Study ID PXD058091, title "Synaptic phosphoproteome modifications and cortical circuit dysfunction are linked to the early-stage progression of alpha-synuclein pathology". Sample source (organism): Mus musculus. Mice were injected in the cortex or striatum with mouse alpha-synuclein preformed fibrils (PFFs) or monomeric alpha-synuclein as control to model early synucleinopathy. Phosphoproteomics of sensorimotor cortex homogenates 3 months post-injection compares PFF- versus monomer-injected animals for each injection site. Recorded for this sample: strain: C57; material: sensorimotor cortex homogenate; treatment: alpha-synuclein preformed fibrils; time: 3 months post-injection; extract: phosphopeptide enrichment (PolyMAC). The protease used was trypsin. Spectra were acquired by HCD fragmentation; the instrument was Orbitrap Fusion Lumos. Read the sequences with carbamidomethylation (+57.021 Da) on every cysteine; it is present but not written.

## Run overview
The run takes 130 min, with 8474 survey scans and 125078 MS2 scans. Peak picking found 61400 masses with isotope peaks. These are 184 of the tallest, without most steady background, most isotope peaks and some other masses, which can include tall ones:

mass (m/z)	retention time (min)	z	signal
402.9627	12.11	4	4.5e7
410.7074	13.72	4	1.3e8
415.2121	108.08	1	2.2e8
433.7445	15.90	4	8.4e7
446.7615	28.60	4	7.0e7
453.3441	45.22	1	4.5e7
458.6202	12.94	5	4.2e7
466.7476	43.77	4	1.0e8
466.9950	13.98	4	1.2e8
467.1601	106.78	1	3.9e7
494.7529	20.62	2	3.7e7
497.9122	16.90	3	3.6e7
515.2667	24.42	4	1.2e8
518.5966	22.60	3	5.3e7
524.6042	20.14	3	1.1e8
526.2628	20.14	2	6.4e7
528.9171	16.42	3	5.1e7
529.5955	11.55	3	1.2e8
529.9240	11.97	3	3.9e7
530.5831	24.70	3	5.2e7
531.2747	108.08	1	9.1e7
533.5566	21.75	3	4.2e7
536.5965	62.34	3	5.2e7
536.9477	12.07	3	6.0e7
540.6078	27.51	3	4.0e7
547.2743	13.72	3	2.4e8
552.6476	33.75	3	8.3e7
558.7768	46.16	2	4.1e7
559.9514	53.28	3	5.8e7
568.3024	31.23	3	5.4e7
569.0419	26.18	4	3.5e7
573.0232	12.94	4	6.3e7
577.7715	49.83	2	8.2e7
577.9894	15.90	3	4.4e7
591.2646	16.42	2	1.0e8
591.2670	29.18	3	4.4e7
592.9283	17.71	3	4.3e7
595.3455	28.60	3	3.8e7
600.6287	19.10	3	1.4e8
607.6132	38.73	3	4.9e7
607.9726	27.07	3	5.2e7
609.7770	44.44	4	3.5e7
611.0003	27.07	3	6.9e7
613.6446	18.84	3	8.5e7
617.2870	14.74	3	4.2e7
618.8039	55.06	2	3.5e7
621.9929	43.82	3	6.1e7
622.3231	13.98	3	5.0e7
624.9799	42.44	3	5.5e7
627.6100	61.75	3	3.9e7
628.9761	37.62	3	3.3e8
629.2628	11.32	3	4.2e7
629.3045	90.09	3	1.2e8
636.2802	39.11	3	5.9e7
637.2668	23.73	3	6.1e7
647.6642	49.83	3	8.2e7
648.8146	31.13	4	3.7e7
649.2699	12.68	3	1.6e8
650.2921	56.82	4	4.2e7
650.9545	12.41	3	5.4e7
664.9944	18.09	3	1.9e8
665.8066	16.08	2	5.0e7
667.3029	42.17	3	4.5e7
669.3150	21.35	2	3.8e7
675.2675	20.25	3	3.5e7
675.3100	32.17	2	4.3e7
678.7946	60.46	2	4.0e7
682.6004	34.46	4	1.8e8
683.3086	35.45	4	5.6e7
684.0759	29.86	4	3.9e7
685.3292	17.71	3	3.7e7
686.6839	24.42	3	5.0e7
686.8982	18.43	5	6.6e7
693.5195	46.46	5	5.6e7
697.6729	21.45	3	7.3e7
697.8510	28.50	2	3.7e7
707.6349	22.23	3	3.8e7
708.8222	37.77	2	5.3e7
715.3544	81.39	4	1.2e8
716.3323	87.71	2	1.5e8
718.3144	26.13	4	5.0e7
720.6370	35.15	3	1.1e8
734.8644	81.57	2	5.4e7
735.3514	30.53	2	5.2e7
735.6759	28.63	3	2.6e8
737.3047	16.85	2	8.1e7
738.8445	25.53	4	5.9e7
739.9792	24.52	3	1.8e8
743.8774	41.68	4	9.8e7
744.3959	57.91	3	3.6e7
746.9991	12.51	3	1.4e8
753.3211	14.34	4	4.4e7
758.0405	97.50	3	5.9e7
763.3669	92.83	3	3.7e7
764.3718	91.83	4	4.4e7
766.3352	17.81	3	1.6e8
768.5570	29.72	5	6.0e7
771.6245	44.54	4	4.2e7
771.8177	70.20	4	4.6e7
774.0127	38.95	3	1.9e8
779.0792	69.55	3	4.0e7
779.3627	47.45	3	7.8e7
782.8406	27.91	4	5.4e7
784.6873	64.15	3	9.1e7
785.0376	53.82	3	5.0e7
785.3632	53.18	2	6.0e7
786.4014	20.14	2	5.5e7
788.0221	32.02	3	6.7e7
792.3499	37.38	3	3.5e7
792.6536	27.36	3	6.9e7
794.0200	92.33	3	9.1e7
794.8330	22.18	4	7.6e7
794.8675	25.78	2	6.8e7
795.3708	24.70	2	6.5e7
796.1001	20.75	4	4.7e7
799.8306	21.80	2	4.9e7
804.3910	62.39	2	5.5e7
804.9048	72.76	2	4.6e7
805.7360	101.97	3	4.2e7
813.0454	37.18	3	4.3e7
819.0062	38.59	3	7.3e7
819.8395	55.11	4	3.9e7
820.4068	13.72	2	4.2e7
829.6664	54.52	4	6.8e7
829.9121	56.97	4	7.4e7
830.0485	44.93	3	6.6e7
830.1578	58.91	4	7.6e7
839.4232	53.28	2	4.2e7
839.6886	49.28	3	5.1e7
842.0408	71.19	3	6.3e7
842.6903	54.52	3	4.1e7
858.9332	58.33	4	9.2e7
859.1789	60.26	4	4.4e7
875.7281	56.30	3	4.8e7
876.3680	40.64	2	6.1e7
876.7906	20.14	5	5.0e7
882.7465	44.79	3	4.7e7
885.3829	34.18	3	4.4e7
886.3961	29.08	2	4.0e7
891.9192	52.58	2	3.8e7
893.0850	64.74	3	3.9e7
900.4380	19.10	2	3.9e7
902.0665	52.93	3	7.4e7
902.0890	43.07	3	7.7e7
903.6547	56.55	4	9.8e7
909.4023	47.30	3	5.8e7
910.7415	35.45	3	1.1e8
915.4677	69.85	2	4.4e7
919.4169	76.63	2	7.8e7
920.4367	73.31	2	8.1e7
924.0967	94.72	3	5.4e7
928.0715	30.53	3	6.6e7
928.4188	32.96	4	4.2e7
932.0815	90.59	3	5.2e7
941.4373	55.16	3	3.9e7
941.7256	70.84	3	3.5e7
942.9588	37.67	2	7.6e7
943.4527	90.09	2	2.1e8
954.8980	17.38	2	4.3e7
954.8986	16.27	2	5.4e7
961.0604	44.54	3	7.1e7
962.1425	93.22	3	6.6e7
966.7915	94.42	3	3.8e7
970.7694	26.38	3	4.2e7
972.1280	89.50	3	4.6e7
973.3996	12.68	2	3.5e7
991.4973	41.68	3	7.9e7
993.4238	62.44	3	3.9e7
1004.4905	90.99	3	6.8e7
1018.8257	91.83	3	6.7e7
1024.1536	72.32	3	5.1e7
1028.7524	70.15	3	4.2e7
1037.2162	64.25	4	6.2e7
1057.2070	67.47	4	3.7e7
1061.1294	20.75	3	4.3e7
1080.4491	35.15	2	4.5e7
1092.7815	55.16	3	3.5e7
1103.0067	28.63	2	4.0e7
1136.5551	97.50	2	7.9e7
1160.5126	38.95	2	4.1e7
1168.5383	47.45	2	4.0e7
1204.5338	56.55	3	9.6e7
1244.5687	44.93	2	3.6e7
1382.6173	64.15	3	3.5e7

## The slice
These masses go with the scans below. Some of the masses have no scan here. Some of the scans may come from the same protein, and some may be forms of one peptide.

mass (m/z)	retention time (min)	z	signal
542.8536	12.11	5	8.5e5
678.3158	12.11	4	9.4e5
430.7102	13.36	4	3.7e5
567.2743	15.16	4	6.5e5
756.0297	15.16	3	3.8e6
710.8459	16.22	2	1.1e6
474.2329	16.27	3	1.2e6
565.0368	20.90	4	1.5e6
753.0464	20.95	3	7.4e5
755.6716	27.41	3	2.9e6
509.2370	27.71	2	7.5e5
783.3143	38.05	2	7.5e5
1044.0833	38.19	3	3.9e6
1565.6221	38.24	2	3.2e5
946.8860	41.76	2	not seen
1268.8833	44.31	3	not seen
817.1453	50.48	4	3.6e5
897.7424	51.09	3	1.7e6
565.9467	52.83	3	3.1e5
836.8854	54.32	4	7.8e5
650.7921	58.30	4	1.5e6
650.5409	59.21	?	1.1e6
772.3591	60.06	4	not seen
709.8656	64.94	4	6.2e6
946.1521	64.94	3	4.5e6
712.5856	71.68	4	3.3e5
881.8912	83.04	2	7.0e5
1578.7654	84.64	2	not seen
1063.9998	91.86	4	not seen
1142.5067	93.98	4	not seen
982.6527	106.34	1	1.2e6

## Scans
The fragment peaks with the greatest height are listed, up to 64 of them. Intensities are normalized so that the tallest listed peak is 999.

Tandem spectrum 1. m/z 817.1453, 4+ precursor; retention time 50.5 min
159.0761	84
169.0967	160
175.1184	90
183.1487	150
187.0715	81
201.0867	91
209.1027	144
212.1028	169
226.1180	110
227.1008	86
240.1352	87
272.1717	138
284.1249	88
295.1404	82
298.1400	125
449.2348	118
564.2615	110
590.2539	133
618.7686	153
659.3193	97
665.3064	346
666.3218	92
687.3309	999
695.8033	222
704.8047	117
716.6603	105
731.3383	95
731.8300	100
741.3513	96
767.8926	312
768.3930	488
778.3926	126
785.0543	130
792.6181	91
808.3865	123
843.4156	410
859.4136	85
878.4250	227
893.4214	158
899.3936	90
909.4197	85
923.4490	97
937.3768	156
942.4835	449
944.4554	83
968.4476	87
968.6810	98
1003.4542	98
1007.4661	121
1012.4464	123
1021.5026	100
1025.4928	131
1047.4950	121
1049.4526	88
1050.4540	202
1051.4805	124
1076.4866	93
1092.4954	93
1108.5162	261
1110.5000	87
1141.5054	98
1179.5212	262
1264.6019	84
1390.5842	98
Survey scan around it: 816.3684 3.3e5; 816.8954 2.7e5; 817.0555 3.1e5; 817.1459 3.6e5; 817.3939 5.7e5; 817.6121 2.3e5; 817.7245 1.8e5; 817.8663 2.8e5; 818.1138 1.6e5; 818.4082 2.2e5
Suggested sequence: ETTKVGT(+79.97)PTDIHSEKELPITNDITDSSQK as its M+1 isotope
How sure: low, 55%
Next best: ET(+79.97)TKVGTPTDIHSEKELPITNDITDSSQK as its M+1 isotope, very low, 15%; ETT(+79.97)KVGTPTDIHSEKELPITNDITDSSQK as its M+1 isotope, very low, 10%; ETTKVGTPT(+79.97)DIHSEKELPITNDITDSSQK as its M+1 isotope, very low, 5%
Source protein: Ankyrin-2 (Ank2, Q8C8R3)
Explained peaks, assuming the first: y6 665.3064; y10 1108.5162; y8 893.4214; y7 778.3926; y9 1007.4661; y4 449.2348; y5 564.2615; y18^2+ 1021.5026; b26^3+ 968.4476; y17-NH3^2+ 944.4554

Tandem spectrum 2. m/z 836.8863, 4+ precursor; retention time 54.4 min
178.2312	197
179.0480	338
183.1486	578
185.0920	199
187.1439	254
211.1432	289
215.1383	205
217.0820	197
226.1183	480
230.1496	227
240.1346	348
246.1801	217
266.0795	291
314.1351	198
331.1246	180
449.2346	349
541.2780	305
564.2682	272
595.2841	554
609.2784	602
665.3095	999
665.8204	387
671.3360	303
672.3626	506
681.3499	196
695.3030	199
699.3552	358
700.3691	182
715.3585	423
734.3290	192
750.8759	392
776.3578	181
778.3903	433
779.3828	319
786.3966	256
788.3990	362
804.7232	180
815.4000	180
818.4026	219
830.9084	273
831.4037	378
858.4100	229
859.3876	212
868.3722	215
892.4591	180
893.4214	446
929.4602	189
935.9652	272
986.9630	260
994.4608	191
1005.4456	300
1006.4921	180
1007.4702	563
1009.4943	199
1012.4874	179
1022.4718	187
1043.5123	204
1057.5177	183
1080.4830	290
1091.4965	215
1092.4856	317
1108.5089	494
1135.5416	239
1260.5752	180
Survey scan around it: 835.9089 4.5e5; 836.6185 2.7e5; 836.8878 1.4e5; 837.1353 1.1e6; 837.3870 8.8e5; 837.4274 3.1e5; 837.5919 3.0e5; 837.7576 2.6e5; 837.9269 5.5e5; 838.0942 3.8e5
Suggested sequence: ETTKVGT(+79.97)PTDIHS(+79.97)EKELPITNDITDSSQK
How sure: low, 45%
Next best: ET(+79.97)TKVGTPTDIHS(+79.97)EKELPITNDITDSSQK, very low, 15%; ETT(+79.97)KVGTPTDIHS(+79.97)EKELPITNDITDSSQK, very low, 10%; ETTKVGT(+79.97)PT(+79.97)DIHSEKELPITNDITDSSQK, very low, 5%; anything else, very low, 25%
Source protein: Ankyrin-2 (Ank2, Q8C8R3), if the peptide is right
Explained peaks, assuming the first: y6 665.3095; y9 1007.4702; y10 1108.5089; y8 893.4214; y7 778.3903; y4 449.2346; y5 564.2682; y10-NH3 1091.4965; b3-H2O 314.1351; internal TND 331.1246; b10-H3PO4 1012.4874

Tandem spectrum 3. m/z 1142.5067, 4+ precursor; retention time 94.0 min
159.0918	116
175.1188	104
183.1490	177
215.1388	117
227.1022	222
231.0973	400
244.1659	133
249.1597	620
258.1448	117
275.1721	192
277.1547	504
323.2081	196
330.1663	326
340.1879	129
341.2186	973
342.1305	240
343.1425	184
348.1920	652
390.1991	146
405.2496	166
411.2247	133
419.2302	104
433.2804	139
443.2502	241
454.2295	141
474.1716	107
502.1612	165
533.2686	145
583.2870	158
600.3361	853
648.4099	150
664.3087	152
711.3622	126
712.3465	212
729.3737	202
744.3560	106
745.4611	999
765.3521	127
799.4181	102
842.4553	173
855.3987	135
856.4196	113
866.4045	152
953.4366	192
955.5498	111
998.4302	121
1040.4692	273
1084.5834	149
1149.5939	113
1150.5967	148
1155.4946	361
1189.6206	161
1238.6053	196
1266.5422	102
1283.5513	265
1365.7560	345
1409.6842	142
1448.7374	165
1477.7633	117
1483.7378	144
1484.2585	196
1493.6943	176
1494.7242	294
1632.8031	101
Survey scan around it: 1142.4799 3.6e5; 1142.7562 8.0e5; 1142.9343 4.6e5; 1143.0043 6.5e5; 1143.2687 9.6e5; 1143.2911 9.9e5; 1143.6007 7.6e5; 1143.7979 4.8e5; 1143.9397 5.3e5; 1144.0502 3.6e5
Suggested sequence: EIAS(+79.97)PSS(+79.97)PVKVEVTITDQALESMPEDCPIQDSSTTMQTER
How sure: low, 40%
Next best: EIAS(+79.97)PS(+79.97)SPVKVEVTITDQALESMPEDCPIQDSSTTMQTER, very low, 10%; EIAS(+79.97)PSSPVKVEVTITDQALES(+79.97)MPEDCPIQDSSTTMQTER, very low, 5%; EIAS(+79.97)PSSPVKVEVT(+79.97)ITDQALESMPEDCPIQDSSTTMQTER, very low, 5%; anything else, low, 40%
Source protein: Ankyrin-2 (Ank2, Q8C8R3), if the peptide is right
Explained peaks, assuming the first: y10 1155.4946; y9 1040.4692; y11 1283.5513; y8 953.4366; y13 1493.6943; y7 866.4045; y5 664.3087; y4 533.2686; y6 765.3521; a2 215.1388; y1 175.1188

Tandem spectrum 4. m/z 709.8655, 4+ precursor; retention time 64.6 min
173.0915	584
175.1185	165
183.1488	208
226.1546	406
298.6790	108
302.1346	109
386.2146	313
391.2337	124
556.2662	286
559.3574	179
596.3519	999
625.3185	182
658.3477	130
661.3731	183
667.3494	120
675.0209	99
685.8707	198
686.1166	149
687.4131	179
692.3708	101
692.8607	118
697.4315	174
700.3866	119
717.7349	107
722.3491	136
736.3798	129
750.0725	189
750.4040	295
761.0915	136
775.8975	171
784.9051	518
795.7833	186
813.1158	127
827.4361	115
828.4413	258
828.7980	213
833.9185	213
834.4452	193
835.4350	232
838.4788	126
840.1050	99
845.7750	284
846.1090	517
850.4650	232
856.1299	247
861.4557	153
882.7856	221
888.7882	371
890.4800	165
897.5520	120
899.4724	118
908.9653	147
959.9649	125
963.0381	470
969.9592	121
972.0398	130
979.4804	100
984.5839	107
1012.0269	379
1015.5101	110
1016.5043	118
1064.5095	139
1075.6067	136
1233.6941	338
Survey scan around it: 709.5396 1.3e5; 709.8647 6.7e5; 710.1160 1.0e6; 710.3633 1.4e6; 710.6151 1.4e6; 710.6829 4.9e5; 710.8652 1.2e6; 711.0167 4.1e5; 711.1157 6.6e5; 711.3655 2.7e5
Suggested sequence: TAEGTEPKPQGAIRS(+79.97)PQGLELPLPNR
How sure: fairly high, 90%
Next best: none in contention
Source protein: Ankyrin-2 (Ank2, Q8C8R3)
Explained peaks: y5 596.3519; b2 173.0915; y23^3+ isotope 846.1090; y18-H3PO4^2+ 963.0381; internal PK 226.1546; y18^2+ 1012.0269; y24^3+ 888.7882; y11 1233.6941; y3 386.2146; y20^3+ isotope 750.4040; y23^3+ 845.7750; y14^2+ 835.4350; y20^3+ 750.0725; y1 175.1185; b20^2+ 1064.5095; y20-H3PO4^2+ 1075.6067; y7 838.4788; y16^2+ 899.4724; b20-H3PO4^2+ 1015.5101; b3 302.1346; y5^2+ 298.6790; y18^3+ 675.0209

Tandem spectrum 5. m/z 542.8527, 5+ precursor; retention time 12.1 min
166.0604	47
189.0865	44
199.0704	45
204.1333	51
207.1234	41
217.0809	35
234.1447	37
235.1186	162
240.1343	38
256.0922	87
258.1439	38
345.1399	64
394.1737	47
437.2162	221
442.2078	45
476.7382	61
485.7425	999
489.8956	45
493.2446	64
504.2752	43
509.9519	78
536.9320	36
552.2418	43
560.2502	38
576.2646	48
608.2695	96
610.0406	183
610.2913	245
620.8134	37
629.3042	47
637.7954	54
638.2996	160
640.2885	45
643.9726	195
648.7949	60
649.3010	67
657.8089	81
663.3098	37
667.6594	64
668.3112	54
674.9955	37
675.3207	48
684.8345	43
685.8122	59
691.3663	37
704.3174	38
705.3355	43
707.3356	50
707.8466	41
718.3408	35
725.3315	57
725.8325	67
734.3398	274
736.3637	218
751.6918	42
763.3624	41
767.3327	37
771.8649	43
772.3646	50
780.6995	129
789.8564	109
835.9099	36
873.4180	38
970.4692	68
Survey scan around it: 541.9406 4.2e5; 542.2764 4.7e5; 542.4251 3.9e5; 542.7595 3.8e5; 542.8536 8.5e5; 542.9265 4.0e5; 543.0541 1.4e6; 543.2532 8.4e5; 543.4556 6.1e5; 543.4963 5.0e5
Suggested sequence: GSEPSTEHSQKEVTQDPHKDVCSK
How sure: high, 99%
Next best: none in contention
Source protein: Ankyrin-2 (Ank2, Q8C8R3)
Explained peaks: y8^2+ 485.7425; y7^2+ 437.2162; y6 736.3637; internal PH 235.1186; y20^3+ 780.6995; y5 608.2695; b3-H2O 256.0922; y11^2+ 657.8089; y8 970.4692; y11-NH3^2+ 649.3010; y4 493.2446; internal TQD 345.1399; y8-H2O^2+ 476.7382; y11-H2O^2+ 648.7949; y12^2+ 707.3356; y13^2+ isotope 772.3646; y3 394.1737; y16^3+ 629.3042; b12-H2O^2+ 640.2885; internal SE-H2O 199.0704; internal ST 189.0865; y13^2+ 771.8649; internal PSTEH 552.2418; y19^3+ 751.6918; internal PH-CO 207.1234; y7 873.4180; internal KE-H2O 240.1343; internal KE 258.1439; y17^3+ 674.9955; y2 234.1447; y14^2+ 835.9099; internal SE 217.0809

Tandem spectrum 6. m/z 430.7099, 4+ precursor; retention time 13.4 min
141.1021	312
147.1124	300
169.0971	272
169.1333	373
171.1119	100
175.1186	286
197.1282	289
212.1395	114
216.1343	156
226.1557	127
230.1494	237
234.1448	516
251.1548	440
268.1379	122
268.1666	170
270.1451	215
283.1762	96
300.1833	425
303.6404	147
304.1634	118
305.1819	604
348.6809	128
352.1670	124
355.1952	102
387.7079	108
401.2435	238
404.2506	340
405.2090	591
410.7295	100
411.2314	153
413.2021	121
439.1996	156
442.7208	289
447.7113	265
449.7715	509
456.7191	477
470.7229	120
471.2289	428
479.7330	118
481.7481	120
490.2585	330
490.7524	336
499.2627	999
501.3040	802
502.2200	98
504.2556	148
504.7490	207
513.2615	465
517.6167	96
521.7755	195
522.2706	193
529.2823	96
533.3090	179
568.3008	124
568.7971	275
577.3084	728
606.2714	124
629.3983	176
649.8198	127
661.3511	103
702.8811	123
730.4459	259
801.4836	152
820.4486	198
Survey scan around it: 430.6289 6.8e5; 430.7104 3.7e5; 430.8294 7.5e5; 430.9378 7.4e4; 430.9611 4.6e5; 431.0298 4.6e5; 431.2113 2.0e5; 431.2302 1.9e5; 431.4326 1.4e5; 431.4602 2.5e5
Suggested sequence: NERHS(+79.97)PVSSLKTER
How sure: fairly high, 90%
Next best: none in contention
Source protein: Ankyrin-2 (Ank2, Q8C8R3)
Explained peaks: y3 405.2090; y1 175.1186; y7 820.4486; y4 533.3090; y5^3+ 216.1343; b5-H3PO4^2+ 303.6404; b6-H3PO4^2+ 352.1670; b5-H3PO4 606.2714; y2 304.1634; y7^2+ 410.7295

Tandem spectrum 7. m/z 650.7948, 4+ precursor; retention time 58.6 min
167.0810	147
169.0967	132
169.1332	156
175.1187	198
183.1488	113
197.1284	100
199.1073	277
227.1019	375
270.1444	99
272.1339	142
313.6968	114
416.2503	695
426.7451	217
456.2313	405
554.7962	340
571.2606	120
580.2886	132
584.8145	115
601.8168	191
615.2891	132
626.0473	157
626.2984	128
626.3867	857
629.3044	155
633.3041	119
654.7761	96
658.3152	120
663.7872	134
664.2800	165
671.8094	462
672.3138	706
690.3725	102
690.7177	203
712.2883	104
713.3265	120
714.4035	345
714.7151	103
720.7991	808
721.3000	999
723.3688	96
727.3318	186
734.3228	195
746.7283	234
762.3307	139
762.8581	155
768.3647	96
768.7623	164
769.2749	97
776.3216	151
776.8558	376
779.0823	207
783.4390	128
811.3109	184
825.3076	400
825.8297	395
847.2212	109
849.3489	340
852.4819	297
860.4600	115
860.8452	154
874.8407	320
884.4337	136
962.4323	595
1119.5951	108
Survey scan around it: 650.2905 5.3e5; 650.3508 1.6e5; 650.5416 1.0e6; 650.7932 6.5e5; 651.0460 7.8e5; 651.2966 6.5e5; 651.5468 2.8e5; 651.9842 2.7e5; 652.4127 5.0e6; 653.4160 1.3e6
Suggested sequence: KGSS(+79.97)EES(+79.97)VDEDRGLVPEPLPTAK
How sure: very low, 25%
Next best: KGS(+79.97)SEES(+79.97)VDEDRGLVPEPLPTAK, very low, 20%; KGS(+79.97)S(+79.97)EESVDEDRGLVPEPLPTAK, very low, 20%; anything else, very low, 35%
Source protein: Ankyrin-2 (Ank2, Q8C8R3), if the peptide is right
Explained peaks, assuming the first: y6 626.3867; y4 416.2503; b14^2+ 825.3076; b15^2+ 874.8407; y8 852.4819; y8^2+ 426.7451; b13^2+ 768.7623; b14-H3PO4^2+ 776.3216; b2-NH3 169.0967; precursor-H3PO4^4+ 626.2984; y6^2+ 313.6968; b7-H2O 847.2212; internal PTA 270.1444

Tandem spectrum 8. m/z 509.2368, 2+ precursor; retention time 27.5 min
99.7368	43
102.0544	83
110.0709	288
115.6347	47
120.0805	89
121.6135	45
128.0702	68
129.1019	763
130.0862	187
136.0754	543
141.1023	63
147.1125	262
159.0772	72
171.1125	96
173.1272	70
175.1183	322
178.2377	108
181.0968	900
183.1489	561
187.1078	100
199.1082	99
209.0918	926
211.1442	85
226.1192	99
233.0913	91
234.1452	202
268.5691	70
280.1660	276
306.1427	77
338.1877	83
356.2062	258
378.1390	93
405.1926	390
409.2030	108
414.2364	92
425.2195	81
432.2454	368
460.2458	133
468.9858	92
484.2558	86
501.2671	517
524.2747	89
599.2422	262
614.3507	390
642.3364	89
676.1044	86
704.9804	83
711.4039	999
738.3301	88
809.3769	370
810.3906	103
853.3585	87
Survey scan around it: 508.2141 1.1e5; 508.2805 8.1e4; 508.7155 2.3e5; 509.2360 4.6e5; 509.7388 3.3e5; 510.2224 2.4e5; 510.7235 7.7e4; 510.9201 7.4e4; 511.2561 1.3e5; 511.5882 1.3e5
Suggested sequence: (-17.03)-QPPIS(+79.97)PTSK
How sure: high, 99%
Next best: none in contention
Source protein: Ankyrin-2 (Ank2, Q8C8R3)
Explained peaks: y7-H3PO4 711.4039; b2 209.0918; a2 181.0968; y1-H2O 129.1019; internal PI-CO 183.1489; y5-H3PO4 501.2671; y7^2+ 405.1926; y6-H3PO4 614.3507; y7 809.3769; y4 432.2454; y1 147.1125; y5 599.2422; y7-H3PO4^2+ 356.2062; y2 234.1452; y1-NH3 130.0862; precursor-H3PO4^2+ 460.2458; internal PT 199.1082; internal PT-CO 171.1125; internal PIS(+79.97) 378.1390; y4-H2O 414.2364; internal PI 211.1442; b3 306.1427

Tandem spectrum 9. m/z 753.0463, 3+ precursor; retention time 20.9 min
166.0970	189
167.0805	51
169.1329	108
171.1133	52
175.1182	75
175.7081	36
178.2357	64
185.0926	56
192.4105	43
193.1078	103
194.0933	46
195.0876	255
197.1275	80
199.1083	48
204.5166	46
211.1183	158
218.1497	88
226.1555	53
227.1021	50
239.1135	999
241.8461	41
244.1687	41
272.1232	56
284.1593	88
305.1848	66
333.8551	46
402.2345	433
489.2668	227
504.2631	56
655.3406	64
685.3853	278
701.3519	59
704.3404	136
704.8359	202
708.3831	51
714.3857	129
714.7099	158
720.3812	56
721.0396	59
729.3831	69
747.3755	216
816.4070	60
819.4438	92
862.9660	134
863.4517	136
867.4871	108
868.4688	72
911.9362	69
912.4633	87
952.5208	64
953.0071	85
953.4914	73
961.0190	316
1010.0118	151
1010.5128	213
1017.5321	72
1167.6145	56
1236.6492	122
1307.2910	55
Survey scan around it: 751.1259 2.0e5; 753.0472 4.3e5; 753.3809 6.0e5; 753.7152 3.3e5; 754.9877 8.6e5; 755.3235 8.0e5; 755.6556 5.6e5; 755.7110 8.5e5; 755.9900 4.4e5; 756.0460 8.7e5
Suggested sequence: HTPVSPSSKNEKLS(+79.97)PVSPSAK
How sure: fairly high, 85%
Next best: anything else, very low, 15%
Source protein: Ankyrin-2 (Ank2, Q8C8R3)
Explained peaks: b2 239.1135; y4 402.2345; y19-H3PO4^2+ 961.0190; y7 685.3853; y5 489.2668; precursor-NH3^3+ 747.3755; y19^2+ isotope 1010.5128; a2 211.1183; y19^2+ 1010.0118; y17-H3PO4^2+ 862.9660; y9-H3PO4 867.4871; internal PV-CO 169.1329; y4-NH3^2+ 193.1078; y16-H3PO4^2+ 819.4438; internal PVS 284.1593; y2 218.1497; internal PV 197.1275; y3 305.1848; internal SPS 272.1232; internal SP 185.0926; precursor-H3PO4^3+ 720.3812; internal TP-CO 171.1133; internal SP-H2O 167.0805; internal TP 199.1083

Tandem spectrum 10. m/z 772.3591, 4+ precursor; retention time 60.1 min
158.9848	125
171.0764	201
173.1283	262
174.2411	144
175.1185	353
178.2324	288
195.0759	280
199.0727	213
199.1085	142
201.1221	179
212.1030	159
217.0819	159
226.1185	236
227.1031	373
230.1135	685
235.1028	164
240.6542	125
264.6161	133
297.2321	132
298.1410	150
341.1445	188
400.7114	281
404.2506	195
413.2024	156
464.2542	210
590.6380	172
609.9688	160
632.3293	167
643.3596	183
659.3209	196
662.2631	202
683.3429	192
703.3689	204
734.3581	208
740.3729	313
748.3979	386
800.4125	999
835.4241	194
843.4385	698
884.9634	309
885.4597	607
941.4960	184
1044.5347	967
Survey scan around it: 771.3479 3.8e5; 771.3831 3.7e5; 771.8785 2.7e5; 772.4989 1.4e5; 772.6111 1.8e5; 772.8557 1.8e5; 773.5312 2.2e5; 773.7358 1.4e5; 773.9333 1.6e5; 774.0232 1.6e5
Suggested sequence: TQSESETQESLT(+79.97)PSEVTKPFPPSDASVK
How sure: fairly high, 85%
Next best: anything else, very low, 15%
Source protein: Ankyrin-2 (Ank2, Q8C8R3)
Explained peaks: y8 800.4125; y10 1044.5347; y16^2+ 843.4385; b2 230.1135; y17-H3PO4^2+ isotope 885.4597; y17-H3PO4^2+ 884.9634; y8^2+ 400.7114; internal SL-CO 173.1283; internal SE-H2O 199.0727; y7 703.3689; b6 662.2631; y4 404.2506; y18-H3PO4^2+ 941.4960; internal SL 201.1221; internal SE 217.0819; b2-H2O 212.1030; internal PSEV 413.2024

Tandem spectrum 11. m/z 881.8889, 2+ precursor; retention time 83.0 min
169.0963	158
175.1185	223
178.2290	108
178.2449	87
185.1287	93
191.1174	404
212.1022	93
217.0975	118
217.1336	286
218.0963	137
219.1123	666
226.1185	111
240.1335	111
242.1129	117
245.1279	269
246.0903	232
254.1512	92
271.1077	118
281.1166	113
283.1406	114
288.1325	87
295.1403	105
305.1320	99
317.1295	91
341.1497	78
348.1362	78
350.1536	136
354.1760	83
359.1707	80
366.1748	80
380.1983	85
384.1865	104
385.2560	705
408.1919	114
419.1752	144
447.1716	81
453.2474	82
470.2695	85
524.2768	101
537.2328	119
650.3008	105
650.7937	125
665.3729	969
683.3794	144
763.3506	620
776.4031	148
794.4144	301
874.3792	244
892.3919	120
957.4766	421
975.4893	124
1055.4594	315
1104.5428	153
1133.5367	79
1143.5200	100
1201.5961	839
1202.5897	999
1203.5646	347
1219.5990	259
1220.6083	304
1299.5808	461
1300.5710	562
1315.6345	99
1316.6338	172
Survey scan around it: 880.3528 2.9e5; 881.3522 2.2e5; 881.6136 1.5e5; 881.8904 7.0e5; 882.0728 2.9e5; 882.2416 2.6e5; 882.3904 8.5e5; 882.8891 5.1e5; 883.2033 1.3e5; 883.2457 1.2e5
Suggested sequence: FAMNPFYEPNS(+79.97)PIR
How sure: high, 99%
Next best: none in contention
Source protein: Trafficking protein particle complex subunit 2 (Trappc2, Q9CQP2)
Explained peaks: y10-H3PO4 isotope 1202.5897; y6-H3PO4 665.3729; y10-H3PO4 1201.5961; y3 385.2560; b2 219.1123; y6 763.3506; y10 1299.5808; y8-H3PO4 957.4766; a2 191.1174; y8 1055.4594; y7-H3PO4 794.4144; internal PF-CO 217.1336; internal PF 245.1279; y7-H2O 874.3792; internal MN 246.0903; y1 175.1185; y9-H3PO4 1104.5428; internal MN-CO 218.0963; b3 350.1536; y7 892.3919; internal PFYE 537.2328; internal PFY 408.1919; y10^2+ 650.3008; y11-H3PO4 1315.6345; internal NP 212.1022; internal AMN 317.1295; b4-NH3 447.1716; internal NPF 359.1707

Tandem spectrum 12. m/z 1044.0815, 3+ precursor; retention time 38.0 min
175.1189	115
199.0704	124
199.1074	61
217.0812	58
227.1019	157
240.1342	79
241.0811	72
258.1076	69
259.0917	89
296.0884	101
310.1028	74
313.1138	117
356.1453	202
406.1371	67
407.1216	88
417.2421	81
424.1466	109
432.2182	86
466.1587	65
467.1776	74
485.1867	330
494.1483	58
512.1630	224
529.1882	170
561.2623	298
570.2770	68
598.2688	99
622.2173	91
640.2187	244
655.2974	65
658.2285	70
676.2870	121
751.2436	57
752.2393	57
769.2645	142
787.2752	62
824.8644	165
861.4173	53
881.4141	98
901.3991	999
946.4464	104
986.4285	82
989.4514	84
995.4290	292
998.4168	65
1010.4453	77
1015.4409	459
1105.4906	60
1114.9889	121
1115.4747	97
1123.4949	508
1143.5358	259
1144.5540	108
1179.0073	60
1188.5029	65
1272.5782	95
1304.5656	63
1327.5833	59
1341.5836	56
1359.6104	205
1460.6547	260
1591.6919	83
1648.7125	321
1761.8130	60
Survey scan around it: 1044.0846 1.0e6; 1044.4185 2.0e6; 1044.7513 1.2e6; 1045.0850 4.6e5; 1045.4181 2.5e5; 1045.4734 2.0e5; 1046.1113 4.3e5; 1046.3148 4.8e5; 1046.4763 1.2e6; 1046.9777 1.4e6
Suggested sequence: ESES(+79.97)DQEPEEEIGMTSEKNPQDEQER
How sure: fairly high, 85%
Next best: ES(+79.97)ESDQEPEEEIGMTSEKNPQDEQER, very low, 15%
Source protein: a variant or close relative of Ankyrin-2 (Ank2, Q8C8R3)
Explained peaks, assuming the first: y7 901.3991; y19^2+ 1123.4949; y8 1015.4409; internal EPEE 485.1867; y14 1648.7125; y4 561.2623; y12 1460.6547; y9 1143.5358; y11 1359.6104; internal EPE 356.1453; y14^2+ 824.8644; internal EP 227.1019; b2-H2O 199.0704; y19-NH3^2+ 1114.9889; y5 676.2870; y1 175.1189; internal PEEEI 598.2688; y15^2+ 881.4141; y10 1272.5782; internal EE 259.0917; y3 432.2182; y13 1591.6919; y17^2+ 1010.4453; internal EE-H2O 241.0811; b6-H3PO4 658.2285; internal QE 258.1076; y8-NH3 998.4168; b7-H3PO4 787.2752; internal EP-CO 199.1074; y15 1761.8130; b2 217.0812

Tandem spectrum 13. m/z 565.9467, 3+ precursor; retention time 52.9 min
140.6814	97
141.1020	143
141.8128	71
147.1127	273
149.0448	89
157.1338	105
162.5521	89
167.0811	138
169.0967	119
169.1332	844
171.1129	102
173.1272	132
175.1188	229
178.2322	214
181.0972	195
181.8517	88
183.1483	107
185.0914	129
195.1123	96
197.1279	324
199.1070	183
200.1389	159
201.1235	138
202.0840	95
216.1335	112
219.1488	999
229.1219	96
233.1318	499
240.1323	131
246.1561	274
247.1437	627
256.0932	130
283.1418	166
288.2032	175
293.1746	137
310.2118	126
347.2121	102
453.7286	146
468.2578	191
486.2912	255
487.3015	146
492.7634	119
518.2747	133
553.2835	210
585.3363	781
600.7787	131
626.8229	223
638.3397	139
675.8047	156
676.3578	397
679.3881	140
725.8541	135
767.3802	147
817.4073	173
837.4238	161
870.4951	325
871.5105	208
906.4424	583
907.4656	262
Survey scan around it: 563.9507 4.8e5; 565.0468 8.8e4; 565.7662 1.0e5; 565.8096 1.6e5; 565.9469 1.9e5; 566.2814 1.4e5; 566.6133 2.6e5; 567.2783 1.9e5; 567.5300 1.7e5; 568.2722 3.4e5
Suggested sequence: FVVFAKS(+79.97)HDPIEAR
How sure: high, 99%
Next best: none in contention
Source protein: Ankyrin-2 (Ank2, Q8C8R3)
Explained peaks: a2 219.1488; y5 585.3363; b2 247.1437; y8-H3PO4 906.4424; y12-H3PO4^2+ 676.3578; y2 246.1561; y1 175.1188; y11-H3PO4^2+ 626.8229; y10-H3PO4^2+ 553.2835; y7 837.4238; y11^2+ 675.8047; y8-H3PO4^2+ 453.7286; y5^2+ 293.1746

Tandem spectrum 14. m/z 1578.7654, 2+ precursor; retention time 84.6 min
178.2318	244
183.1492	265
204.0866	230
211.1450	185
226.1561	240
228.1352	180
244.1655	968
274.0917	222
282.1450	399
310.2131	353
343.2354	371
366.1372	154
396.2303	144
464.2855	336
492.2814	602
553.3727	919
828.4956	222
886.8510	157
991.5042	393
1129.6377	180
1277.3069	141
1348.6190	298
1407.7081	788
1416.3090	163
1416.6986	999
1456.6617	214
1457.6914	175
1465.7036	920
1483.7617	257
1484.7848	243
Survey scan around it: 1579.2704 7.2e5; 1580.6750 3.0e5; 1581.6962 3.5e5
Suggested sequence: VQPPSPLPSSIDSNSS(+79.97)PEEATQFQPIVPK
How sure: very low, 35%
Next best: VQPPS(+79.97)PLPSSIDSNSSPEEATQFQPIVPK, very low, 25%; VQPPSPLPSSIDSNSSPEEAT(+79.97)QFQPIVPK, very low, 10%; VQPPSPLPSSIDSNS(+79.97)SPEEATQFQPIVPK, very low, 10%; anything else, very low, 20%
Source protein: Ankyrin-2 (Ank2, Q8C8R3), if the peptide is right
Explained peaks, assuming the first: y26^2+ 1416.6986; y2 244.1655; y5 553.3727; internal PPSPL 492.2814; internal PPS 282.1450; y3 343.2354; internal PIV 310.2131; y13 1483.7617; y2-H2O 226.1561; y7 828.4956; y27-NH3^2+ 1456.6617; b2 228.1352

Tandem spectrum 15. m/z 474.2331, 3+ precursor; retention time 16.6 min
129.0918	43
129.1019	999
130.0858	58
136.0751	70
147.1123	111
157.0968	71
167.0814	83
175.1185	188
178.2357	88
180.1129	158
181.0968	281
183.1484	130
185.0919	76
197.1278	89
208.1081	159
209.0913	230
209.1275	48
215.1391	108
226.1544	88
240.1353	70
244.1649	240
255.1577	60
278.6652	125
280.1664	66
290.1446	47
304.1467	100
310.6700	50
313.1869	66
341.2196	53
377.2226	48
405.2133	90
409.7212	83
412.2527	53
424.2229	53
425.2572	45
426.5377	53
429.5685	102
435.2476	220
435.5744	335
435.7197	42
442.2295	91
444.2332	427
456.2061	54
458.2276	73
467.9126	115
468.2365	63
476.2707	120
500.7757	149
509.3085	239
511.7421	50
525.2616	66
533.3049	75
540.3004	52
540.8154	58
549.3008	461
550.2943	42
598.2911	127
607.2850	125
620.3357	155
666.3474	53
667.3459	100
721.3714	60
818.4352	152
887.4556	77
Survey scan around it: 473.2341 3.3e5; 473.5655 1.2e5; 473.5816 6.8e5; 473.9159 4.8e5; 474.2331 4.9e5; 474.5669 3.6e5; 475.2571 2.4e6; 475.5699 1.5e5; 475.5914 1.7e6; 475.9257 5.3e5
Suggested sequence: QPPIS(+79.97)PTSKTER
How sure: high, 99%
Next best: none in contention
Source protein: Ankyrin-2 (Ank2, Q8C8R3)
Explained peaks: y10-H3PO4^2+ 549.3008; y8-H3PO4^2+ 444.2332; b2-NH3 209.0913; y1 175.1185; b2-H2O 208.1081; y5 620.3357; y7 818.4352; y9-H3PO4^2+ 500.7757; y10^2+ 598.2911; y3 405.2133; y7^2+ 409.7212; y8-H3PO4 887.4556; y4 533.3049; precursor-H2O^3+ 468.2365; y6 721.3714; y5^2+ 310.6700

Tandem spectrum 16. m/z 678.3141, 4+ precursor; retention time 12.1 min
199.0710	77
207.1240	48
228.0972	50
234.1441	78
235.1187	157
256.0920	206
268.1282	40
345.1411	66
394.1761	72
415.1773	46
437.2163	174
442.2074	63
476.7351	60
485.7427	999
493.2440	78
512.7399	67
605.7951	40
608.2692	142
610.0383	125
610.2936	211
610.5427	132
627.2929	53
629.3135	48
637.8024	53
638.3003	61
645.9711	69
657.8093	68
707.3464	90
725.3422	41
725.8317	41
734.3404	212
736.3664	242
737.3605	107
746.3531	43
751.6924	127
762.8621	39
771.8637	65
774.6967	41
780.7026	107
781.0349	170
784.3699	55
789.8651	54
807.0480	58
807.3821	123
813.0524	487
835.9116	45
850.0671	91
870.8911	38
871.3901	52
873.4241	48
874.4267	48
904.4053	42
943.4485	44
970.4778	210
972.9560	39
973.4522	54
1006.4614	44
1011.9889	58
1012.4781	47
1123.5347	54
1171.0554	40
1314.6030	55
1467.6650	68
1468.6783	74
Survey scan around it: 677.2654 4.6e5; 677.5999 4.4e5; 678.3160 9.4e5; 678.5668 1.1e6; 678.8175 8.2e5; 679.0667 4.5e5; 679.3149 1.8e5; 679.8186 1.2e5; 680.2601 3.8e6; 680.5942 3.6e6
The same neutral mass as scan 5, at another charge and at about the same time. The peaks in common include that scan's y8^2+, y11^2+, y12^2+, y13^2+, y14^2+, y16^3+, y19^3+ and y20^3+.
Suggested sequence: GSEPSTEHSQKEVTQDPHKDVCSK
How sure: high, 99%
Next best: none in contention
Source protein: Ankyrin-2 (Ank2, Q8C8R3)
Explained peaks: y8^2+ 485.7427; y21^3+ 813.0524; y6 736.3664; y21^4+ isotope 610.2936; y8 970.4778; b3-H2O 256.0920; y7^2+ 437.2163; y20^3+ isotope 781.0349; internal PH 235.1187; y5 608.2692; y21^4+ 2nd isotope 610.5427; y19^3+ 751.6924; y21^4+ 610.0383; y20^3+ 780.7026; y12^2+ 707.3464; y2 234.1441; y4 493.2440; y3 394.1761; y11^2+ 657.8093; internal TQD 345.1411; y13^2+ 771.8637; y8-H2O^2+ 476.7351; y17^2+ 1011.9889; y11 1314.6030; b16^2+ isotope 871.3901; y7 873.4241; y7 isotope 874.4267; internal PH-CO 207.1240; y16^3+ 629.3135; y14^2+ 835.9116; y16^2+ 943.4485; y13-H2O^2+ 762.8621; b16^2+ 870.8911

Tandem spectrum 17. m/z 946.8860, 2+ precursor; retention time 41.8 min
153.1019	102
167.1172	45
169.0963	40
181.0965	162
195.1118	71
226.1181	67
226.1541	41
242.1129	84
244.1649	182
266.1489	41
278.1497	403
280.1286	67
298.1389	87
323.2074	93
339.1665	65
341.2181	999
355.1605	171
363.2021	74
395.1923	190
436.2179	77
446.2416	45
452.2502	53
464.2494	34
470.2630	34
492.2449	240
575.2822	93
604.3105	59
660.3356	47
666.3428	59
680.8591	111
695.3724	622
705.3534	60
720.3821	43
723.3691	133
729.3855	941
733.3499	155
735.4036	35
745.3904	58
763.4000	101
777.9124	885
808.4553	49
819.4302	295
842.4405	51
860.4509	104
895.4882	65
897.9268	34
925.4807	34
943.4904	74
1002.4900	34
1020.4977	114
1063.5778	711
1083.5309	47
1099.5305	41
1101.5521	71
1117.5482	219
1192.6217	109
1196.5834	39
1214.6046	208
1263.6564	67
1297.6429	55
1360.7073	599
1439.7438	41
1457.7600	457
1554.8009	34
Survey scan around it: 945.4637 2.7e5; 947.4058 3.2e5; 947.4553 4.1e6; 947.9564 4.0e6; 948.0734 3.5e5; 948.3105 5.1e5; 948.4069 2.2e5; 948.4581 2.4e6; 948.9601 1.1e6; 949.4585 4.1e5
Suggested sequence: unknown

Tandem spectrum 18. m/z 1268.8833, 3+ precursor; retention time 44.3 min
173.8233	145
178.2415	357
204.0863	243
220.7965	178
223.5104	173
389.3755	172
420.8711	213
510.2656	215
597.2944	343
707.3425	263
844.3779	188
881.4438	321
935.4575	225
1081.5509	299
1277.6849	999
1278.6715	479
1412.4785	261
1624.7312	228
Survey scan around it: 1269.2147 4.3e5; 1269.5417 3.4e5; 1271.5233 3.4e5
Suggested sequence: ETTQPETCDGHGCETVS(+79.97)PSNSATPVSLGVQSPEHK as its M+1 isotope
How sure: very low, 20%
Next best: ETTQPETCDGHGCETVSPSNSAT(+79.97)PVSLGVQSPEHK as its M+1 isotope, very low, 10%; ETTQPETCDGHGCETVSPSNS(+79.97)ATPVSLGVQSPEHK as its M+1 isotope, very low, 5%; ETTQPETCDGHGCETVSPS(+79.97)NSATPVSLGVQSPEHK as its M+1 isotope, very low, 5%; anything else, low, 60%
Source protein: Ankyrin-2 (Ank2, Q8C8R3), if the peptide is right
Explained peaks, assuming the first: y12 1277.6849; y5 597.2944; y8 881.4438; y10 1081.5509; y6-H2O 707.3425; y4 510.2656

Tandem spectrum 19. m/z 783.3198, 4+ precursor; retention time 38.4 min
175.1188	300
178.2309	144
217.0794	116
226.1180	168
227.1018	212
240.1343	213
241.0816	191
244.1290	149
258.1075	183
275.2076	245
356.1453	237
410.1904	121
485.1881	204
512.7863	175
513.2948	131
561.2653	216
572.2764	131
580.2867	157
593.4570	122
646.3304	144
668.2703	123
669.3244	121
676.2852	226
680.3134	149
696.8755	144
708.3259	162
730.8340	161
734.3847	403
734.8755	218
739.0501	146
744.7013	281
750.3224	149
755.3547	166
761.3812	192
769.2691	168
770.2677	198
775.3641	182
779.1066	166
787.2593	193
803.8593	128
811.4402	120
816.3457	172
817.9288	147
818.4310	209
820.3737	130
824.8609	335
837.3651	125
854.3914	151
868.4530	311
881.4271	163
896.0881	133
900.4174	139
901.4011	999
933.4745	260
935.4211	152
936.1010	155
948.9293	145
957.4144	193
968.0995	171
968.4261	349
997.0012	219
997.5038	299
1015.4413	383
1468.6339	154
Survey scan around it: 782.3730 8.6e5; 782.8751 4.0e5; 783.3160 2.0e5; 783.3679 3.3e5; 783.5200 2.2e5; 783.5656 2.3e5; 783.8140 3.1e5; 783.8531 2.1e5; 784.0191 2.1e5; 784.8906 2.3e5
The same neutral mass as scan 12, at another charge and at about the same time. The peaks in common include scan 12's b2, y1, y4, y5, y7, y8 and y14^2+.
Suggested sequence: ESES(+79.97)DQEPEEEIGMTSEKNPQDEQER
How sure: fairly high, 85%
Next best: anything else, very low, 15%
Source protein: a variant or close relative of Ankyrin-2 (Ank2, Q8C8R3)
Explained peaks: y7 901.4011; y8 1015.4413; y14^2+ 824.8609; y1 175.1188; internal EPE 356.1453; y5 676.2852; y4 561.2653; internal EPEE 485.1881; b7-H3PO4 787.2593; y14-NH3^2+ 816.3457; y12^2+ 730.8340; y11^2+ 680.3134; y9^2+ 572.2764; b2 217.0794

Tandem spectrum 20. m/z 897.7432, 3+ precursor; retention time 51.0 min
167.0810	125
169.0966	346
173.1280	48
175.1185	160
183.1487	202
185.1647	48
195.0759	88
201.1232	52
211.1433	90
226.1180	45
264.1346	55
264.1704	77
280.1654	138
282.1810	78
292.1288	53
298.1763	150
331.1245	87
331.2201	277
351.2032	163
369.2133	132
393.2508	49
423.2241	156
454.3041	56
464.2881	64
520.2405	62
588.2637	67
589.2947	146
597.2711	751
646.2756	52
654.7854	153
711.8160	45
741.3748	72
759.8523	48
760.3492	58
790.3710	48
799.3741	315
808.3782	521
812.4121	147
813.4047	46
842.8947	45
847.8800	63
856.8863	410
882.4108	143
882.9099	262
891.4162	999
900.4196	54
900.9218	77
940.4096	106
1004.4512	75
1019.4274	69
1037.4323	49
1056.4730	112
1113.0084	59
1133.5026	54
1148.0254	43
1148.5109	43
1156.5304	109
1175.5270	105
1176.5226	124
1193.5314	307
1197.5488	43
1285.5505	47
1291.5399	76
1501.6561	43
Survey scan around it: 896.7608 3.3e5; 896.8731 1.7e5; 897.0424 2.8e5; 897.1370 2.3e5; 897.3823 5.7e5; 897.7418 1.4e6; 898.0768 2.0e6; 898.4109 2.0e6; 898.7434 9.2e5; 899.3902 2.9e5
Suggested sequence: APISLSQDPSPPLNGS(+79.97)TTSCGPDRR as its M+1 isotope
How sure: fairly high, 90%
Next best: none in contention
Source protein: Microtubule-associated protein 1A (Map1a, Q9QYR6)
Explained peaks: precursor-H2O^3+ 891.4162; b2 169.0966; y2 331.2201; b4-H2O 351.2032; y1 175.1185; internal PIS 298.1763; b8 812.4121; internal PIS-H2O 280.1654; b4 369.2133; y11-H3PO4 isotope 1176.5226; y11-H3PO4 1175.5270; internal SQD 331.1245; b3 282.1810; b3-H2O 264.1704; y11-H3PO4^2+ 588.2637; b5-H2O 464.2881; y6 760.3492

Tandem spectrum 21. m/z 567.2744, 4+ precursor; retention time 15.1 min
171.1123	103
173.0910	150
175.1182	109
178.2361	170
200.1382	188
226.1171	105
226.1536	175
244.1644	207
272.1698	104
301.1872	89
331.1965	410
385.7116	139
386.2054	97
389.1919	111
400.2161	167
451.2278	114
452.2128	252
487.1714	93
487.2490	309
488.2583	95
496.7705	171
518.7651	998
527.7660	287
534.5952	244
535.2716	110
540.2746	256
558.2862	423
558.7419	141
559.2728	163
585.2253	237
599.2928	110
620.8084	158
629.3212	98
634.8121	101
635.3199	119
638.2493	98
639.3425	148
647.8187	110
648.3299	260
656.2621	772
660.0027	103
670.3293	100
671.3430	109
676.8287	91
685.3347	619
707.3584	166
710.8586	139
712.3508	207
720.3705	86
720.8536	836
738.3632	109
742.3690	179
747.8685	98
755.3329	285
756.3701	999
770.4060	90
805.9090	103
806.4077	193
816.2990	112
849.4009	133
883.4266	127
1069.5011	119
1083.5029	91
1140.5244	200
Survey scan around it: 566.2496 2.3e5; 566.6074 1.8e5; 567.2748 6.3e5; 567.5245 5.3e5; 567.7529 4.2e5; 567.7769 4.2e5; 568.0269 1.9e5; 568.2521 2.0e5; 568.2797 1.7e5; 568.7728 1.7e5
Suggested sequence: TAAKGEATAERPGEAAVASS(+79.97)PSK
How sure: fairly high, 95%
Next best: none in contention
Source protein: Myristoylated alanine-rich C-kinase substrate (Marcks, P26645)
Explained peaks: b16^2+ 756.3701; b15^2+ 720.8536; y6 656.2621; b14^2+ 685.3347; b6 558.2862; y3 331.1965; y5-H3PO4 487.2490; y7 755.3329; b6-H2O 540.2746; y5 585.2253; b17^2+ isotope 806.4077; internal AK 200.1382; y4-H3PO4 400.2161; b13^2+ 620.8084; b2 173.0910; b3-H2O 226.1171; b17^2+ 805.9090; internal AV 171.1123; y6-H2O 638.2493; b7 629.3212; b14-NH3^2+ 676.8287

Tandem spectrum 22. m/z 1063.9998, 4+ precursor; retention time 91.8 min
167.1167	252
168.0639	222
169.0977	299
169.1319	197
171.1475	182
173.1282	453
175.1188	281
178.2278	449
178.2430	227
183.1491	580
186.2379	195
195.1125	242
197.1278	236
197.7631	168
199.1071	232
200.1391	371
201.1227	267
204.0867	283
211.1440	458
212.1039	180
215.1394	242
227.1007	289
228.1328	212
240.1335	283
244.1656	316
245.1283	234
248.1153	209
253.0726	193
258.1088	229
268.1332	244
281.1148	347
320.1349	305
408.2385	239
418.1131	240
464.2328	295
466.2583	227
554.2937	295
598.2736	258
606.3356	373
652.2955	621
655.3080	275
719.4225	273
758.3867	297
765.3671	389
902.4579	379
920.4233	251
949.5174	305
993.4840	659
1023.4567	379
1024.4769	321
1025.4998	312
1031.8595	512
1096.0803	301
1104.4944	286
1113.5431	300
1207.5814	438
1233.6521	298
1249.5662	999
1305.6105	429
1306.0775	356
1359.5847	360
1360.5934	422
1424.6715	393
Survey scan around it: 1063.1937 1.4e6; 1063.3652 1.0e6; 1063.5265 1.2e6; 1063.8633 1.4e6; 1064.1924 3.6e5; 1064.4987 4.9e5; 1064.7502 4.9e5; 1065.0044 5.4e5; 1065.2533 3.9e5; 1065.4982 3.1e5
Suggested sequence: GLVHQAICNLNIT(+79.97)LPIYAKESESDQEPEEEIGMTSEK
How sure: very low, 30%
Next best: GLVHQAICNLNITLPIY(+79.97)AKESESDQEPEEEIGMTSEK, very low, 15%; GLVHQAICNLNITLPIYAKES(+79.97)ESDQEPEEEIGMTSEK, very low, 10%; GLVHQAICNLNITLPIYAKESES(+79.97)DQEPEEEIGMTSEK, very low, 5%; anything else, low, 40%
Source protein: Ankyrin-2 (Ank2, Q8C8R3), if the peptide is right
Explained peaks, assuming the first: y11 1249.5662; b9 993.4840; y6 652.2955; y12-H2O 1360.5934; y7 765.3671; y9 1023.4567; b6 606.3356; y4 464.2328; b7 719.4225; internal PEEEI 598.2736

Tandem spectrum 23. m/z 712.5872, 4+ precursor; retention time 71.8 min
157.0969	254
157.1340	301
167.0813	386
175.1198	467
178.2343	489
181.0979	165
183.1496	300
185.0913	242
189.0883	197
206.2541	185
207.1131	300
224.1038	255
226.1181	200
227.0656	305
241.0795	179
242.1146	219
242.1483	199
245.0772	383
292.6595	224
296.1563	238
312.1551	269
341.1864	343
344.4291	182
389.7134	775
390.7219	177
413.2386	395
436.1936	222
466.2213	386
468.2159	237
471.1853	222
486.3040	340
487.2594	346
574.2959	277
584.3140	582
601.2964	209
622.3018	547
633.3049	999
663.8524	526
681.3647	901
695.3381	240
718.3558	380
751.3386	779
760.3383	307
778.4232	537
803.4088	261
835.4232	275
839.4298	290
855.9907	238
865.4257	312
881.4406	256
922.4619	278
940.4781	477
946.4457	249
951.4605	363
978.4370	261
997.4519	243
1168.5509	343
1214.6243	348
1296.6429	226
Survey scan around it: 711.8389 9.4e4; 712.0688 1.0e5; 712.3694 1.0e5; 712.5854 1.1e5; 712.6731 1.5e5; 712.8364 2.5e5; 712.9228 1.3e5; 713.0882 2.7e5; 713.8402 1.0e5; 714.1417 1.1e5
Suggested sequence: S(+79.97)FSMQDLTTIRGDGAPAPSGPPPPGTGR
How sure: very low, 35%
Next best: SFS(+79.97)MQDLTTIRGDGAPAPSGPPPPGTGR, very low, 15%; SFSMQDLT(+79.97)TIRGDGAPAPSGPPPPGTGR, very low, 5%; anything else, low, 45%
Source protein: Receptor expression-enhancing protein 1 (Reep1, Q8BGH4), if the peptide is right
Explained peaks, assuming the first: y7 681.3647; y8^2+ 389.7134; y6 584.3140; y8 778.4232; y1 175.1198; y5 487.2594; y7^2+ 341.1864; y10 922.4619; internal PSG-H2O 224.1038; y6^2+ 292.6595; internal PSG 242.1146; internal GAP 226.1181

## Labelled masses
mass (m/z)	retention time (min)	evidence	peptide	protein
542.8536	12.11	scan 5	GSEPSTEHSQKEVTQDPHKDVCSK	Ank2
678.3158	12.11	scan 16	GSEPSTEHSQKEVTQDPHKDVCSK	Ank2
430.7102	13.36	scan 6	NERHS(+79.97)PVSSLKTER	Ank2
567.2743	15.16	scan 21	TAAKGEATAERPGEAAVASS(+79.97)PSK	Marcks
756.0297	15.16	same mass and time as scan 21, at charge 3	TAAKGEATAERPGEAAVASS(+79.97)PSK	Marcks
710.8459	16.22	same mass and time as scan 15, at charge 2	QPPIS(+79.97)PTSKTER	Ank2
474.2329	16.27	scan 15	QPPIS(+79.97)PTSKTER	Ank2
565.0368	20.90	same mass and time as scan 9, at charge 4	HTPVSPSSKNEKLS(+79.97)PVSPSAK	Ank2
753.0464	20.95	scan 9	HTPVSPSSKNEKLS(+79.97)PVSPSAK	Ank2
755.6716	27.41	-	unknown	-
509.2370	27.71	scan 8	(-17.03)-QPPIS(+79.97)PTSK	Ank2
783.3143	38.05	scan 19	ESES(+79.97)DQEPEEEIGMTSEKNPQDEQER	a variant or close relative of Ank2
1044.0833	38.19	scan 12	ESES(+79.97)DQEPEEEIGMTSEKNPQDEQER (site uncertain)	a variant or close relative of Ank2
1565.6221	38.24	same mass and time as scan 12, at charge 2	ESES(+79.97)DQEPEEEIGMTSEKNPQDEQER (site uncertain)	a variant or close relative of Ank2
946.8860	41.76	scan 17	unknown	-
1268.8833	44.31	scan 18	ETTQPETCDGHGCETVS(+79.97)PSNSATPVSLGVQSPEHK as its M+1 isotope (only a guess)	Ank2, if the peptide is right
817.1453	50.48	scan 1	ETTKVGT(+79.97)PTDIHSEKELPITNDITDSSQK as its M+1 isotope (site uncertain)	Ank2
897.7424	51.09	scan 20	APISLSQDPSPPLNGS(+79.97)TTSCGPDRR as its M+1 isotope	Map1a
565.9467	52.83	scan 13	FVVFAKS(+79.97)HDPIEAR	Ank2
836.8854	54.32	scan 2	ETTKVGT(+79.97)PTDIHS(+79.97)EKELPITNDITDSSQK (only a guess)	Ank2, if the peptide is right
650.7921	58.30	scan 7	KGSS(+79.97)EES(+79.97)VDEDRGLVPEPLPTAK (only a guess)	Ank2, if the peptide is right
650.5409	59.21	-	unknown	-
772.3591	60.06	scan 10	TQSESETQESLT(+79.97)PSEVTKPFPPSDASVK	Ank2
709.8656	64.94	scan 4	TAEGTEPKPQGAIRS(+79.97)PQGLELPLPNR	Ank2
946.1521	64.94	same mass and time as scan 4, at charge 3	TAEGTEPKPQGAIRS(+79.97)PQGLELPLPNR	Ank2
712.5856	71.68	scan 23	S(+79.97)FSMQDLTTIRGDGAPAPSGPPPPGTGR (only a guess)	Reep1, if the peptide is right
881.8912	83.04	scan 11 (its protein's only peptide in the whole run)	FAMNPFYEPNS(+79.97)PIR	Trappc2 (rests on one peptide)
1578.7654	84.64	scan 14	VQPPSPLPSSIDSNSS(+79.97)PEEATQFQPIVPK (only a guess)	Ank2, if the peptide is right
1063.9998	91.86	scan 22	GLVHQAICNLNIT(+79.97)LPIYAKESESDQEPEEEIGMTSEK (only a guess)	Ank2, if the peptide is right
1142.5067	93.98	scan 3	EIAS(+79.97)PSS(+79.97)PVKVEVTITDQALESMPEDCPIQDSSTTMQTER (only a guess)	Ank2, if the peptide is right
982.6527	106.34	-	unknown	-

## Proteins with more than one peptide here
- Scans 1, 4, 5, 6, 8, 9, 10, 12, 13, 15, 16 and 19: 10 peptides of Ankyrin-2 (Ank2, Q8C8R3) or of its close relatives. Scans 2, 3, 7, 14, 18 and 22 may belong here too.